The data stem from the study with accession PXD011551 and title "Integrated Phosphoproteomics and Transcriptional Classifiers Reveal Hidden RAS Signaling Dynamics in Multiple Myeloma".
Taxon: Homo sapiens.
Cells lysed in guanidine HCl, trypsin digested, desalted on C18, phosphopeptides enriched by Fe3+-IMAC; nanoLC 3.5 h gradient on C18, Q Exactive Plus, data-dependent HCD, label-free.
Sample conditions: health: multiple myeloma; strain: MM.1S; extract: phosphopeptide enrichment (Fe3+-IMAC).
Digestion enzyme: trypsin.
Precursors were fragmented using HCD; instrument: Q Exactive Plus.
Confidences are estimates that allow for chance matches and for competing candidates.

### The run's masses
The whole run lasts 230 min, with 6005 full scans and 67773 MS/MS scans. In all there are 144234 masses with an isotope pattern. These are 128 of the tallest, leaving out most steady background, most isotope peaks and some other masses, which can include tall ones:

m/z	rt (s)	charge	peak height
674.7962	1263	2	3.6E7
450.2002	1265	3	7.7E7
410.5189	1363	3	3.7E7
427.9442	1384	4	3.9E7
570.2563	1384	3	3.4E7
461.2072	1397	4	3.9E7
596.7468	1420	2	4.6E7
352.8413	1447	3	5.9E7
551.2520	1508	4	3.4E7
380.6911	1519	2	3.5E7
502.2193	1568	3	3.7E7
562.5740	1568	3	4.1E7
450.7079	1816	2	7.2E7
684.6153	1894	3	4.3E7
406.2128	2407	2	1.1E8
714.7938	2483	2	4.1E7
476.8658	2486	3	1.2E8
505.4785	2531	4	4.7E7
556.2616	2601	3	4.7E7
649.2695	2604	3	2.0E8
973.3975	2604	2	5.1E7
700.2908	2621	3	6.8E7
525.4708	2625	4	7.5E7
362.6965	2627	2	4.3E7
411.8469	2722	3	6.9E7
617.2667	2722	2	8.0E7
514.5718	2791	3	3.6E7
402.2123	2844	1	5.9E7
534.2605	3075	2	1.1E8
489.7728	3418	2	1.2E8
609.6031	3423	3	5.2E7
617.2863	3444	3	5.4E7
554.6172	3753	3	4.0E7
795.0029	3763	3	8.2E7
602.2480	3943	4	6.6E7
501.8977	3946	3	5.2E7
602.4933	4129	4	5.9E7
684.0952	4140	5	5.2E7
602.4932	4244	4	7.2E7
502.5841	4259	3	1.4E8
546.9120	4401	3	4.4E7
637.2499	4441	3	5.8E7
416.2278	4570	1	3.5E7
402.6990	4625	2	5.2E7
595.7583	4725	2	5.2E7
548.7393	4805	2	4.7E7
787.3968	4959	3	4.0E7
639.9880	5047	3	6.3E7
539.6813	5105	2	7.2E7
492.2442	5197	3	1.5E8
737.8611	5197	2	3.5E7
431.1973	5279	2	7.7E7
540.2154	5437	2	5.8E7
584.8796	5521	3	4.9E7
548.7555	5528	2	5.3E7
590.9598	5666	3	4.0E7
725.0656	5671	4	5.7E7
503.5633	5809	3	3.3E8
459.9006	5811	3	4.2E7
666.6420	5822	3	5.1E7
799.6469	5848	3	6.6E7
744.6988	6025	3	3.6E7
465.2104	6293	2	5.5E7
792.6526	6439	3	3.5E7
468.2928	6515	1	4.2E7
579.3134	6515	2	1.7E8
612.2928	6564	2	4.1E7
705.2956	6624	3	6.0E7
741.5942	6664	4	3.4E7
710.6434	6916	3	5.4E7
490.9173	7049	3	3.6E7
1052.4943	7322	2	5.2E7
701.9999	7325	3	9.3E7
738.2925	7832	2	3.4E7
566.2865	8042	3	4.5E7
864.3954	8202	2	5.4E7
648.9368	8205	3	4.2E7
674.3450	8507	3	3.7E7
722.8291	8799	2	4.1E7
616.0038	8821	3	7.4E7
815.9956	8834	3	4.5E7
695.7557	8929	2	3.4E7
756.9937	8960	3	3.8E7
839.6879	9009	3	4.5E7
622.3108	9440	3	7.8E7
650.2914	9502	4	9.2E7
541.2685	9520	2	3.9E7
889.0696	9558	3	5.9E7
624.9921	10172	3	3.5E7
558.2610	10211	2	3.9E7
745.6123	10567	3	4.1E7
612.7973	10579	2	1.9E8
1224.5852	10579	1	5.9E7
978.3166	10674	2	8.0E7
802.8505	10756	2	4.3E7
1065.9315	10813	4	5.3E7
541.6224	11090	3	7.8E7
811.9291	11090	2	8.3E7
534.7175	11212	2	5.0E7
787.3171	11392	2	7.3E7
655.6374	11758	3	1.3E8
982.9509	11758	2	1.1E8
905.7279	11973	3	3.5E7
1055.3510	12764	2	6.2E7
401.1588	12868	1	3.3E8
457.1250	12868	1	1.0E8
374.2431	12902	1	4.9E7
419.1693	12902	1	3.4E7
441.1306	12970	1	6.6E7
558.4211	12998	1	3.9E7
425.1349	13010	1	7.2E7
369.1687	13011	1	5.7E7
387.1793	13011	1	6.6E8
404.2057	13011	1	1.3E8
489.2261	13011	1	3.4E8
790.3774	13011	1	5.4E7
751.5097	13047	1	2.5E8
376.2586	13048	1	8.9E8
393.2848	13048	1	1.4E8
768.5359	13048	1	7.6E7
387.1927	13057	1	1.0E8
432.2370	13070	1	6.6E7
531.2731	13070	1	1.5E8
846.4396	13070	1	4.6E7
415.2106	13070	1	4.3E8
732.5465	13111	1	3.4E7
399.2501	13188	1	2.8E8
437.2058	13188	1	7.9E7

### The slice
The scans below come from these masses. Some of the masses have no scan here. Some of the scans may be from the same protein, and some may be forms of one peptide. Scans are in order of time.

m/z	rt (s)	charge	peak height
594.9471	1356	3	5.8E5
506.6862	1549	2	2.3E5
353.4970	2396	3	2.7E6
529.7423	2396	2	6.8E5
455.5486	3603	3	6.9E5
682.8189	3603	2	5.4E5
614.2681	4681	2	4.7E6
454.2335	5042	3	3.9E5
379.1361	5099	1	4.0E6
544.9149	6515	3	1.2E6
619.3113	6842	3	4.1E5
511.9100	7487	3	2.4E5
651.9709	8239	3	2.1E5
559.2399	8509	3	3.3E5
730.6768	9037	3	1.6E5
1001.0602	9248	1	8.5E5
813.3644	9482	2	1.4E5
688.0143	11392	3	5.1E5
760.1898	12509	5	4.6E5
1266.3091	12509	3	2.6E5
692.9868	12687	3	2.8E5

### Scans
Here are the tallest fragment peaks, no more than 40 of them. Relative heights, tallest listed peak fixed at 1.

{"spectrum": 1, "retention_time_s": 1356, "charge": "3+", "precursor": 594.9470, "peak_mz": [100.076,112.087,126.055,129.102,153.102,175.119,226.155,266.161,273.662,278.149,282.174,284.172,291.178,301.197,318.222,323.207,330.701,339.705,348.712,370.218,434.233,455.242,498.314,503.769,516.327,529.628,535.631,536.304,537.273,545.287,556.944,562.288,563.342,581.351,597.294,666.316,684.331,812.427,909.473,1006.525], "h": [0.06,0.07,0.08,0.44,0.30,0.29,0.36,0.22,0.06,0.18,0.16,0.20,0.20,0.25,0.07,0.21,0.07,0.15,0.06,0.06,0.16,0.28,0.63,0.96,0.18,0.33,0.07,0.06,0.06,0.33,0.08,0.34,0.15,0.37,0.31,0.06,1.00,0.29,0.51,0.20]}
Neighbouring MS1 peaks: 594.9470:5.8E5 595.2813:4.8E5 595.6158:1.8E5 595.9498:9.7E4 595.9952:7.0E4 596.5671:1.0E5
Assignments: no assignments
Matches: unknown

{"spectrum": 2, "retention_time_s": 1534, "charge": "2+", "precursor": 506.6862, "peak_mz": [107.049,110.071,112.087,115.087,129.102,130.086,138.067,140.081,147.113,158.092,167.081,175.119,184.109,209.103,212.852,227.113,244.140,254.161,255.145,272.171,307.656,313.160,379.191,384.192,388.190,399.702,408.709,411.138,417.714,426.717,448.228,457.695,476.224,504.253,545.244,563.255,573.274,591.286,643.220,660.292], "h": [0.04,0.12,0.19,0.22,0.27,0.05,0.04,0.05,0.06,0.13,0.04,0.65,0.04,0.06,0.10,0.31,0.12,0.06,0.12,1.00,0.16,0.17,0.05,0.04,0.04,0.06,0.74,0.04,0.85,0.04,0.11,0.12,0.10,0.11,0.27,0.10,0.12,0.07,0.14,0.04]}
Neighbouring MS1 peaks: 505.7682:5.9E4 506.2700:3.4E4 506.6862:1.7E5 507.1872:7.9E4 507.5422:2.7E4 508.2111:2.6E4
Assignments: 175.119 (y1); 272.171 (y2); 244.140 (b2); 411.138 (b3); 158.092 (y1-NH3); 254.161 (y2-H2O); 255.145 (y2-NH3); 504.253 (y4-H3PO4); 227.113 (b2-NH3); 313.160 (b3-H3PO4); 476.224 (b4-H3PO4); 643.220 (b5-H3PO4); 457.695 (precursor-H3PO4++); 112.087 (R-NH3 immonium)
Matches:
  SRS[Phospho]YS[Phospho]PR | high
  S[Phospho]RSYS[Phospho]PR | very low
The doubt is over which residue is modified.

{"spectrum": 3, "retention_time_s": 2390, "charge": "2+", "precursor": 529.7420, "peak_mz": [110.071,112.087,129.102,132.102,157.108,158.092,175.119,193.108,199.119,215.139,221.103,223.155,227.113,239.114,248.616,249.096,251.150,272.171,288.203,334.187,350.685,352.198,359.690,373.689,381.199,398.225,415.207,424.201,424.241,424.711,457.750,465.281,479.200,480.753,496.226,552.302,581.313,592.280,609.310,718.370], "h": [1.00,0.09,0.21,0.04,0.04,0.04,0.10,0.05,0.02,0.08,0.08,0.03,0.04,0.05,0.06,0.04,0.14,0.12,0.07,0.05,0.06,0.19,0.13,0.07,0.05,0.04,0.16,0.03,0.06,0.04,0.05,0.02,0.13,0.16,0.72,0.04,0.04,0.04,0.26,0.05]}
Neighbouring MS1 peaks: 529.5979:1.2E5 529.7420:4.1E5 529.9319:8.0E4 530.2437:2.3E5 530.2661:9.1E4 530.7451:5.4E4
Assignments: 132.102 (y1); 381.199 (b3); 496.226 (b4); 248.616 (b4++); 609.310 (b5); 373.689 (b6++); 215.139 (y2-H3PO4); 352.198 (y3-H3PO4); 465.281 (y4-H3PO4); 227.113 (b2-NH3); 479.200 (b4-NH3); 592.280 (b5-NH3); 415.207 (b7-H3PO4++); 581.313 (a5); 480.753 (precursor-H3PO4++); 223.155 (LH-CO internal); 251.150 (LH internal); 110.071 (H immonium); 112.087 (R-NH3 immonium)
Matches:
  RSHDLHT[Phospho]L | very high

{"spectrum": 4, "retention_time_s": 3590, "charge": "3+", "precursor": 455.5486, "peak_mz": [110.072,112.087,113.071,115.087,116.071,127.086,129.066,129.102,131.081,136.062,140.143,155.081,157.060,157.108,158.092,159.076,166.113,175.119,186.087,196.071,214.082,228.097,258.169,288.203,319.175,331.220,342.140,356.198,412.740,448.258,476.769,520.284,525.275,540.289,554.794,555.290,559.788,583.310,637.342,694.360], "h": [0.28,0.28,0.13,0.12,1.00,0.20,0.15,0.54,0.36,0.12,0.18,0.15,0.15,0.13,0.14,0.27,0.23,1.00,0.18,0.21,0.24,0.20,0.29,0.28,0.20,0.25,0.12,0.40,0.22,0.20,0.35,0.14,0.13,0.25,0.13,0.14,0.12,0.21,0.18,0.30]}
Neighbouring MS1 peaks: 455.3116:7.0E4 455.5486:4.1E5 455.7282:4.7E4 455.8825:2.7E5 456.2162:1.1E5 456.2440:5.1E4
Assignments: 175.119 (y1); 331.220 (y2); 166.113 (y2++); 356.198 (y6++); 412.740 (y7++); 448.258 (y8++); 476.769 (y9++); 520.284 (y10++); 159.076 (b2); 157.108 (y1-H2O); 158.092 (y1-NH3); 540.289 (y4-NH3); 637.342 (y5-NH3); 319.175 (y5-NH3++); 694.360 (y6-NH3); 554.794 (y11-H3PO4++); 583.310 (y12-H3PO4++); 228.097 (b3-H3PO4); 131.081 (a2); 127.086 (GP-CO internal); 129.066 (GA internal); 155.081 (GP internal); 112.087 (R-NH3 immonium)
Matches:
  TGS[Phospho]SGALGPPERR | high

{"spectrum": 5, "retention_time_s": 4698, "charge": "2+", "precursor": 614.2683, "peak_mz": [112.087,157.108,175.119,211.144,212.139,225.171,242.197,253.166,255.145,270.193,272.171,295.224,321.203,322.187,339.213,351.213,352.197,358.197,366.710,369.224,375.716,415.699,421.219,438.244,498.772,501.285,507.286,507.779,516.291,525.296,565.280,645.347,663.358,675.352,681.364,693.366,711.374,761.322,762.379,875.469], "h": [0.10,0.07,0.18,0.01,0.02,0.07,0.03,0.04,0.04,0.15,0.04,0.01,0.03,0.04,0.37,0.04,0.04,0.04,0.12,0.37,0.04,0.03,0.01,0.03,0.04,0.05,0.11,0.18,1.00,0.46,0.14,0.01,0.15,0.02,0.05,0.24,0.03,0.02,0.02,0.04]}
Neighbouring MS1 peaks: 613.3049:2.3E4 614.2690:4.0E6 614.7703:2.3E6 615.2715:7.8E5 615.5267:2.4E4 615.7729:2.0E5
Assignments: 175.119 (y1); 272.171 (y2); 369.224 (y3); 270.193 (b2); 157.108 (y1-H2O); 255.145 (y2-NH3); 351.213 (y3-H2O); 352.197 (y3-NH3); 438.244 (y4-H3PO4); 693.366 (y7-H3PO4); 253.166 (b2-NH3); 339.213 (b3-H3PO4); 761.322 (b7-H3PO4); 242.197 (a2); 565.280 (precursor-H3PO4++); 112.087 (R-NH3 immonium)
Matches:
  RLS[Phospho]PSAS[Phospho]PPR | moderate
  RLS[Phospho]PS[Phospho]ASPPR | very low
The doubt is over which residue is modified.

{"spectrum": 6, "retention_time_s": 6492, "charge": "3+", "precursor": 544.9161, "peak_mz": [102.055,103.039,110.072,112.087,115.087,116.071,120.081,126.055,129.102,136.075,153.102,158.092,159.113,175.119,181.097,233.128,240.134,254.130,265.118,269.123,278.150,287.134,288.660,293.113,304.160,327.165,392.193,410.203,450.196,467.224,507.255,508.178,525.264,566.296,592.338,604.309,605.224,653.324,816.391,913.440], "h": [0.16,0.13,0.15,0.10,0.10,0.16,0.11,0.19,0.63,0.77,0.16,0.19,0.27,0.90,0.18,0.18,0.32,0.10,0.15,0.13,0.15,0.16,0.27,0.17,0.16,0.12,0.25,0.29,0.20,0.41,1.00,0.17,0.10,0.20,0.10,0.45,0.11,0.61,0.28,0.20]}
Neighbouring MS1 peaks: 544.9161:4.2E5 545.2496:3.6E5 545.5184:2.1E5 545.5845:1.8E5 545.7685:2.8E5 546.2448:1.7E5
Assignments: 175.119 (y1); 304.160 (y2); 467.224 (y3); 566.296 (y4); 653.324 (y5); 327.165 (y5++); 816.391 (y6); 913.440 (y7); 158.092 (y1-NH3); 287.134 (y2-NH3); 450.196 (y3-NH3); 508.178 (b4-H2O); 525.264 (b5-H3PO4); 102.055 (a1); 265.118 (YE-CO internal); 293.113 (YE internal); 112.087 (R-NH3 immonium); 136.075 (Y immonium)
Matches:
  ESKT[Phospho]PPPYSVYER | low
  ES[Phospho]KTPPPYSVYER | low
The doubt is over which residue is modified.

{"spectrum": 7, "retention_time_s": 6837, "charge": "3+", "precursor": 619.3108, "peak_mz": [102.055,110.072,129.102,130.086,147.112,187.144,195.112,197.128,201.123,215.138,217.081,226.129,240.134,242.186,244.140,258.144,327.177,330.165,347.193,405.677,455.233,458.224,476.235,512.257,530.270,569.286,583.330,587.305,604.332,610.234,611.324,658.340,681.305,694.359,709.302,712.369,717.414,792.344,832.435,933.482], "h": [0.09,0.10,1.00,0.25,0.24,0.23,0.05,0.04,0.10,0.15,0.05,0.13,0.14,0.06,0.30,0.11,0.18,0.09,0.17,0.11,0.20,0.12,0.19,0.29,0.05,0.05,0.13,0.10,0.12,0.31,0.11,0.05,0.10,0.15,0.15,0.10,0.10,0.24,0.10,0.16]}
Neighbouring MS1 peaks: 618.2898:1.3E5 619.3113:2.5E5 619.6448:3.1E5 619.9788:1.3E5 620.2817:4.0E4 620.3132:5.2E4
Assignments: 147.112 (y1); 347.193 (y3); 476.235 (y4); 604.332 (y5); 717.414 (y6); 832.435 (y7); 933.482 (y8); 610.234 (b5); 709.302 (b6); 405.677 (b7++); 129.102 (y1-H2O); 130.086 (y1-NH3); 258.144 (y2-H2O); 330.165 (y3-NH3); 458.224 (y4-H2O); 587.305 (y5-NH3); 226.129 (b2-H3PO4); 327.177 (b3-H3PO4); 455.233 (b4-H3PO4); 512.257 (b5-H3PO4); 611.324 (b6-H3PO4); 712.369 (b7-H3PO4); 792.344 (b7-H2O); 681.305 (a6); 187.144 (TL-CO internal); 197.128 (TL-H2O internal); 201.123 (VT internal); 215.138 (TL internal); 217.081 (TD internal); 242.186 (LK internal); 102.055 (E immonium)
Matches:
  RS[Phospho]TQGVTLTDLKEAEK | low
  RST[Phospho]QGVTLTDLKEAEK | low
The doubt is over which residue is modified.

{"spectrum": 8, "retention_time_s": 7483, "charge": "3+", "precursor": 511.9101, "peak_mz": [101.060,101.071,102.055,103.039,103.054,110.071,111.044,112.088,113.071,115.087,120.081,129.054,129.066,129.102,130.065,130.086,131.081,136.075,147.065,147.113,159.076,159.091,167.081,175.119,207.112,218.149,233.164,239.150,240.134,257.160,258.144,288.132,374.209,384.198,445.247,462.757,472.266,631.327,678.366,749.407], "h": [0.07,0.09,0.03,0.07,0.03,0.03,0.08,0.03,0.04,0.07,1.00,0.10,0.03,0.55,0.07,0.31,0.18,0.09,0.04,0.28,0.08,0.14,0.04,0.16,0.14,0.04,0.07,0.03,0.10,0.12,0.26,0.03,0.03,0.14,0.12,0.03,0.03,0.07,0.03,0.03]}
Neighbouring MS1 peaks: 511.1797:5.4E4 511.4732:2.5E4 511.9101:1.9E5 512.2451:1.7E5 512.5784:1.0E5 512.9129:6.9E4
Assignments: no assignments
Matches: unidentified

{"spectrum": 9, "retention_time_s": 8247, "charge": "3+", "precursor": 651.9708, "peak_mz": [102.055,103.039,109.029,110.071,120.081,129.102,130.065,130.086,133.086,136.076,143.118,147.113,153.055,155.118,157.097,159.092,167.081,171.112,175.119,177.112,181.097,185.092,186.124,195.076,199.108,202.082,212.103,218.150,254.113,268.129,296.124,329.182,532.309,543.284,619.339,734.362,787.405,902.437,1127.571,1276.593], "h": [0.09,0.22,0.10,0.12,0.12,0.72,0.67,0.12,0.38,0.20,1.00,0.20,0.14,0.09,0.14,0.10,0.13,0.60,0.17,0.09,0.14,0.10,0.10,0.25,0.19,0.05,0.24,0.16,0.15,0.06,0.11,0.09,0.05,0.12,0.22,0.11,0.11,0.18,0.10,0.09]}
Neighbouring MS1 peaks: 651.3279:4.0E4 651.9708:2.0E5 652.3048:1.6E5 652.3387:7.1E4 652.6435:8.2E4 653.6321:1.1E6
Assignments: 147.113 (y1); 218.150 (y2); 532.309 (y5); 619.339 (y6); 734.362 (y7); 171.112 (b2); 129.102 (y1-H2O); 130.086 (y1-NH3); 329.182 (y3-H2O); 268.129 (b3-NH3); 143.118 (a2); 102.055 (E immonium); 159.092 (W immonium)
Matches:
  AVNPT[Phospho]PSSWSLDSGKEAK | low
  AVNPTPSSWS[Phospho]LDSGKEAK | very low
  AVNPTPSS[Phospho]WSLDSGKEAK | very low
  AVNPTPS[Phospho]SWSLDSGKEAK | very low
The doubt is over which residue is modified.

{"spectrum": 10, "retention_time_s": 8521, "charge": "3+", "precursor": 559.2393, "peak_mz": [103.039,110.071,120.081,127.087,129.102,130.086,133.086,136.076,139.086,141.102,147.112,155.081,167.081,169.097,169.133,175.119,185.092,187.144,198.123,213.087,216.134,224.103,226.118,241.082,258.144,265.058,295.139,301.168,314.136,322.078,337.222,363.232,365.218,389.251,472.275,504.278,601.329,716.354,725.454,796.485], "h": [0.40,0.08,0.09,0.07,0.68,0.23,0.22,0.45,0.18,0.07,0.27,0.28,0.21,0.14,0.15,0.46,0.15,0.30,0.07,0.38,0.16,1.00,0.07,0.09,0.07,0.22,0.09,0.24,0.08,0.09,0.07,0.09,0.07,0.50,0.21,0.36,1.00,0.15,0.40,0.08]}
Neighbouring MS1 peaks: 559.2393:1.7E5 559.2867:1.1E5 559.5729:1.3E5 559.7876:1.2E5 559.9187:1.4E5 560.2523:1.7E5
Assignments: 175.119 (y1); 226.118 (y3++); 258.144 (b3); 472.275 (b5); 716.354 (b7); 110.071 (H immonium); 120.081 (F immonium); 136.076 (Y immonium)
Matches:
  VTGLTEDHEY[Phospho]EFR | high

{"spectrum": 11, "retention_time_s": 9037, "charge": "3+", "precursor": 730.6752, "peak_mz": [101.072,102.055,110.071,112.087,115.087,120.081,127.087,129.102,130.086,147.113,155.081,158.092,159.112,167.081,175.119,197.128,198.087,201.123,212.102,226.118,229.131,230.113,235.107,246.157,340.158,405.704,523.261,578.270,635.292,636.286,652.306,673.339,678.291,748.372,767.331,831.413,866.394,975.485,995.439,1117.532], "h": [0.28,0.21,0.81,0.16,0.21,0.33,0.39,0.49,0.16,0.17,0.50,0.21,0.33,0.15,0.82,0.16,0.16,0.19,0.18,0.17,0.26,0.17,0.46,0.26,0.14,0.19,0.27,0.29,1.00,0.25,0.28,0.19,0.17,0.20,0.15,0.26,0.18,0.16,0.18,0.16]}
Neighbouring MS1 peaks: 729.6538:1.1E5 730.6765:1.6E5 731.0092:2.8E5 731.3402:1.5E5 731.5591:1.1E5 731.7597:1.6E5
Assignments: 175.119 (y1); 246.157 (y2); 578.270 (y6); 635.292 (y7); 748.372 (y8); 155.081 (b2); 212.102 (b3); 340.158 (b4); 678.291 (b8); 975.485 (b11); 158.092 (y1-NH3); 229.131 (y2-NH3); 831.413 (y9-H3PO4); 1117.532 (y13-H3PO4); 127.087 (a2); 230.113 (SAA internal); 101.072 (Q immonium); 110.071 (H immonium); 112.087 (R-NH3 immonium)
Matches:
  GPGQGSGHLAIGSAAT[Phospho]LGSGGMAR | moderate
  GPGQGSGHLAIGS[Phospho]AATLGSGGMAR | very low
The doubt is over which residue is modified.

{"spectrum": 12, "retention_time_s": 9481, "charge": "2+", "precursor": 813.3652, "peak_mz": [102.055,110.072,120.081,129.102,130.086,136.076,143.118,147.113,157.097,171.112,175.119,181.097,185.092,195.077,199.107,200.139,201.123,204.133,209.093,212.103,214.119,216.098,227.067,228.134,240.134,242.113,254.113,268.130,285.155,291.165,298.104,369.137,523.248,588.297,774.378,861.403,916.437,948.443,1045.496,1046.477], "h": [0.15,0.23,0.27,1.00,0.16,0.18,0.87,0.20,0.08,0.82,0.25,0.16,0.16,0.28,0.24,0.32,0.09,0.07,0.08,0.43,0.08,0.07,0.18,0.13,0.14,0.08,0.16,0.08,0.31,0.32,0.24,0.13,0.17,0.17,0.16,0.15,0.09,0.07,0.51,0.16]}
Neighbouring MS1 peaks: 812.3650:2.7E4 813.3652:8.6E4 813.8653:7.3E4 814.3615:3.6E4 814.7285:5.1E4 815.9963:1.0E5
Assignments: 147.113 (y1); 204.133 (y2); 291.165 (y3); 171.112 (b2); 285.155 (b3); 129.102 (y1-H2O); 130.086 (y1-NH3); 588.297 (y6-H3PO4); 774.378 (y7-H3PO4); 861.403 (y8-H3PO4); 948.443 (y9-H3PO4); 1045.496 (y10-H3PO4); 523.248 (y10-H3PO4++); 268.130 (b3-NH3); 143.118 (a2); 157.097 (PS-CO internal); 181.097 (PT-H2O internal); 185.092 (PS internal); 199.107 (PT internal); 212.103 (NP internal); 214.119 (VN internal)
Matches:
  AVNPTPSSWS[Phospho]LDSGK | very high

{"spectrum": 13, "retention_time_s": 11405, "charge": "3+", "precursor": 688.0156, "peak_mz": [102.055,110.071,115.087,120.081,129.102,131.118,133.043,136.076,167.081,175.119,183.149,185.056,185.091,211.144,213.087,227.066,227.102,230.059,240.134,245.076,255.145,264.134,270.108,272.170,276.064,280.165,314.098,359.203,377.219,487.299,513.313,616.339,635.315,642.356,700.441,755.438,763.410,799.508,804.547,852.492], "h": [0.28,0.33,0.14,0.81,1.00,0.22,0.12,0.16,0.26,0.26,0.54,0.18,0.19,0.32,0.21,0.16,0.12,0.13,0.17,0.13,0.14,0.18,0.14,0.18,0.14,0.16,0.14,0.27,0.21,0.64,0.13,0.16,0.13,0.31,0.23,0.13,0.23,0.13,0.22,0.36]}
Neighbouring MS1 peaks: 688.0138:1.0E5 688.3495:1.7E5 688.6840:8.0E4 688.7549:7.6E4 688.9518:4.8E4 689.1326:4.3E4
Assignments: 487.299 (y4); 616.339 (y5); 763.410 (y6); 211.144 (b2); 129.102 (y1-H2O); 700.441 (b7-H3PO4); 799.508 (b8-H3PO4); 183.149 (a2); 102.055 (E immonium); 120.081 (F immonium)
Matches:
  LPLS[Phospho]PPLVEDSAFEPSRK | moderate
  LPLSPPLVEDS[Phospho]AFEPSRK | very low
The doubt is over which residue is modified.

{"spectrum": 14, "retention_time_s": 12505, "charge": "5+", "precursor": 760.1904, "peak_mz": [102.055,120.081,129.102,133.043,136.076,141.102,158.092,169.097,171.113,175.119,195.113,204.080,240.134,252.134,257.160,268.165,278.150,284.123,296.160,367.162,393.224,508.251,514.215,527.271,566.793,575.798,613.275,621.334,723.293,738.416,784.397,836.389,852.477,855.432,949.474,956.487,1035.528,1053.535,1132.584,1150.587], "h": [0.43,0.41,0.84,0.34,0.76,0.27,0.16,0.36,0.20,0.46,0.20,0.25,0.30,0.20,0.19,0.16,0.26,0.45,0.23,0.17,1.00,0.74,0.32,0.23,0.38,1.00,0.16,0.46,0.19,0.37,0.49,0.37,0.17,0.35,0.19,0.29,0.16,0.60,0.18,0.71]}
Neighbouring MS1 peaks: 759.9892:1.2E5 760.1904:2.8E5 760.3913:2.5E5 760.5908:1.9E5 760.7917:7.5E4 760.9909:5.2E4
Assignments: 175.119 (y1); 393.224 (y3); 508.251 (y4); 621.334 (y5); 784.397 (y6); 855.432 (y7); 956.487 (y8); 1053.535 (y9); 527.271 (y9++); 1150.587 (y10); 575.798 (y10++); 257.160 (b2); 836.389 (b7); 949.474 (b8); 158.092 (y1-NH3); 1035.528 (y9-H2O); 1132.584 (y10-H2O); 566.793 (y10-H2O++); 240.134 (b2-NH3); 738.416 (b7-H3PO4); 141.102 (PA-CO internal); 169.097 (PA internal); 171.113 (LG internal); 195.113 (PP internal); 268.165 (VPA internal); 278.150 (PPT-H2O internal); 284.123 (PAD internal); 296.160 (PPT internal); 514.215 (PADTE internal); 102.055 (E immonium); 133.043 (C(cam) immonium); 136.076 (Y immonium)
Matches:
  KQS[Phospho]LGELIGTLNAAKVPADTEVVC[Carbamidomethyl]APPTAYIDFAR via the M+1 peak | high

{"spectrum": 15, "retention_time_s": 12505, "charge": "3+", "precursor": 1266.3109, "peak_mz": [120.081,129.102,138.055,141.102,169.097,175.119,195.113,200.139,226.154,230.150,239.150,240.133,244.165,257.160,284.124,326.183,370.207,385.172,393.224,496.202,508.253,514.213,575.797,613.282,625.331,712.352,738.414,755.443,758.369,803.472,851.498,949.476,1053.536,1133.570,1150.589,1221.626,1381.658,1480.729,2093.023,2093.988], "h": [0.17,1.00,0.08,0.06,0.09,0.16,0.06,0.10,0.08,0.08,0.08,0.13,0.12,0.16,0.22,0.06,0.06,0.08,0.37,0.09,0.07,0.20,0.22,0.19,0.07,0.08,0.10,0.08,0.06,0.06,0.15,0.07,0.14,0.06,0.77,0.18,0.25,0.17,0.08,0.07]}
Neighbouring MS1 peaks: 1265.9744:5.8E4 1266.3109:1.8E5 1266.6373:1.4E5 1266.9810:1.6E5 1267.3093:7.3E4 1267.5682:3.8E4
Assignments: 175.119 (y1); 393.224 (y3); 508.253 (y4); 1053.536 (y9); 1150.589 (y10); 575.797 (y10++); 1221.626 (y11); 1381.658 (y12); 1480.729 (y13); 257.160 (b2); 949.476 (b8); 1133.570 (y10-NH3); 239.150 (b2-H2O); 240.133 (b2-NH3); 120.081 (b2-H2O++); 326.183 (b3-H3PO4); 625.331 (b6-H3PO4); 738.414 (b7-H3PO4); 851.498 (b8-H3PO4); 803.472 (b16-H3PO4++); 141.102 (PA-CO internal); 169.097 (PA internal); 195.113 (PP internal); 200.139 (AK internal); 284.124 (PAD internal); 370.207 (LNAA internal); 385.172 (PADT internal); 514.213 (PADTE internal); 613.282 (PADTEV internal)
Matches:
  KQS[Phospho]LGELIGTLNAAKVPADTEVVC[Carbamidomethyl]APPTAYIDFAR via the M+1 peak | high

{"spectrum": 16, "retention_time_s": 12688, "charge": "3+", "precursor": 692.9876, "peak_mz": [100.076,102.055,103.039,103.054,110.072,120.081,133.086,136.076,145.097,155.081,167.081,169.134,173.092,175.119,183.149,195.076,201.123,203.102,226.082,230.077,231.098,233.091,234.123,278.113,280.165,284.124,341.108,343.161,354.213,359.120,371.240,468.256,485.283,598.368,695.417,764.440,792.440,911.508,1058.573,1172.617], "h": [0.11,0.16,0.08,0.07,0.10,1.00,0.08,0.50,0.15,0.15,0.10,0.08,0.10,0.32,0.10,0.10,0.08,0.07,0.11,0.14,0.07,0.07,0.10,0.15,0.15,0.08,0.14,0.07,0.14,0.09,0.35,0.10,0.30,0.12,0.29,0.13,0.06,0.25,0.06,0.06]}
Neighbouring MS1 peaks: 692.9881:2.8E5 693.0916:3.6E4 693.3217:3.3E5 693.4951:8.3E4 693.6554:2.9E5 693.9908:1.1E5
Assignments: 175.119 (y1); 371.240 (y3); 485.283 (y4); 598.368 (y5); 695.417 (y6); 173.092 (b2); 354.213 (y3-NH3); 468.256 (y4-NH3); 764.440 (y7-H3PO4); 911.508 (y8-H3PO4); 1058.573 (y9-H3PO4); 1172.617 (y10-H3PO4); 155.081 (b2-H2O); 284.124 (b3-H2O); 145.097 (a2); 203.102 (TE-CO internal); 230.077 (ND internal); 231.098 (TE internal); 278.113 (YN internal); 341.108 (END-H2O internal); 343.161 (NDI internal); 359.120 (END internal); 102.055 (E immonium); 120.081 (F immonium); 136.076 (Y immonium)
Matches:
  ATENDIYNFFS[Phospho]PLNPVR | very high

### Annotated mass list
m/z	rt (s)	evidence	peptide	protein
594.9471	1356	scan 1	unknown	-
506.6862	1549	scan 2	SRS[Phospho]YS[Phospho]PR (site uncertain)	SRRM1 (or a close relative)
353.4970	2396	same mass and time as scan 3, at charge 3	RSHDLHT[Phospho]L	ACAP1
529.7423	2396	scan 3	RSHDLHT[Phospho]L	ACAP1
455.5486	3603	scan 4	TGS[Phospho]SGALGPPERR	PPP1R12C
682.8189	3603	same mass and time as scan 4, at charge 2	TGS[Phospho]SGALGPPERR	PPP1R12C
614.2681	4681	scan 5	RLS[Phospho]PSAS[Phospho]PPR (site uncertain)	SRRM1
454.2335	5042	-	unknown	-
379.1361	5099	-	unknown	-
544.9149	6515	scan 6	ESKT[Phospho]PPPYSVYER (site uncertain)	DOCK4
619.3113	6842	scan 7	RS[Phospho]TQGVTLTDLKEAEK (site uncertain)	PPP1R12C
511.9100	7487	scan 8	unknown	-
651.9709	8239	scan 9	AVNPT[Phospho]PSSWSLDSGKEAK (site uncertain)	DOCK4
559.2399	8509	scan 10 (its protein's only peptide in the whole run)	VTGLTEDHEY[Phospho]EFR	TTN (rests on one peptide)
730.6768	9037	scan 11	GPGQGSGHLAIGSAAT[Phospho]LGSGGMAR (site uncertain)	ACAP1
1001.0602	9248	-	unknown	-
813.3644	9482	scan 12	AVNPTPSSWS[Phospho]LDSGK	DOCK4
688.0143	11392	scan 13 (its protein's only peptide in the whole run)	LPLS[Phospho]PPLVEDSAFEPSRK (site uncertain)	MOCS2 (rests on one peptide)
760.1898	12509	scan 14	KQS[Phospho]LGELIGTLNAAKVPADTEVVC[Carbamidomethyl]APPTAYIDFAR via the M+1 peak	TPI1
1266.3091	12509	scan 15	KQS[Phospho]LGELIGTLNAAKVPADTEVVC[Carbamidomethyl]APPTAYIDFAR via the M+1 peak	TPI1
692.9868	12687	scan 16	ATENDIYNFFS[Phospho]PLNPVR	HNRNPH1 (or a close relative)

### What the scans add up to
- Scans 2 and 5: 2 peptides of Serine/arginine repetitive matrix protein 1 (SRRM1, Q8IYB3). These scans cover residues 306-312 and 387-396 of its 904 residues. 1 of the peptides could also come from a close relative.
- Scans 3 and 11: 2 peptides of Arf-GAP with coiled-coil, ANK repeat and PH domain-containing protein 1 (ACAP1, Q15027). These scans cover residues 374-397 and 733-740 of its 740 residues.
- Scans 4 and 7: 2 peptides of Protein phosphatase 1 regulatory subunit 12C (PPP1R12C, Q9BZL4). These scans cover residues 425-437 and 558-573 of its 782 residues.
- Scans 6, 9 and 12: 3 peptides of Dedicator of cytokinesis protein 4 (DOCK4, Q8N1I0). These scans cover residues 1760-1777 and 1896-1908 of its 1966 residues.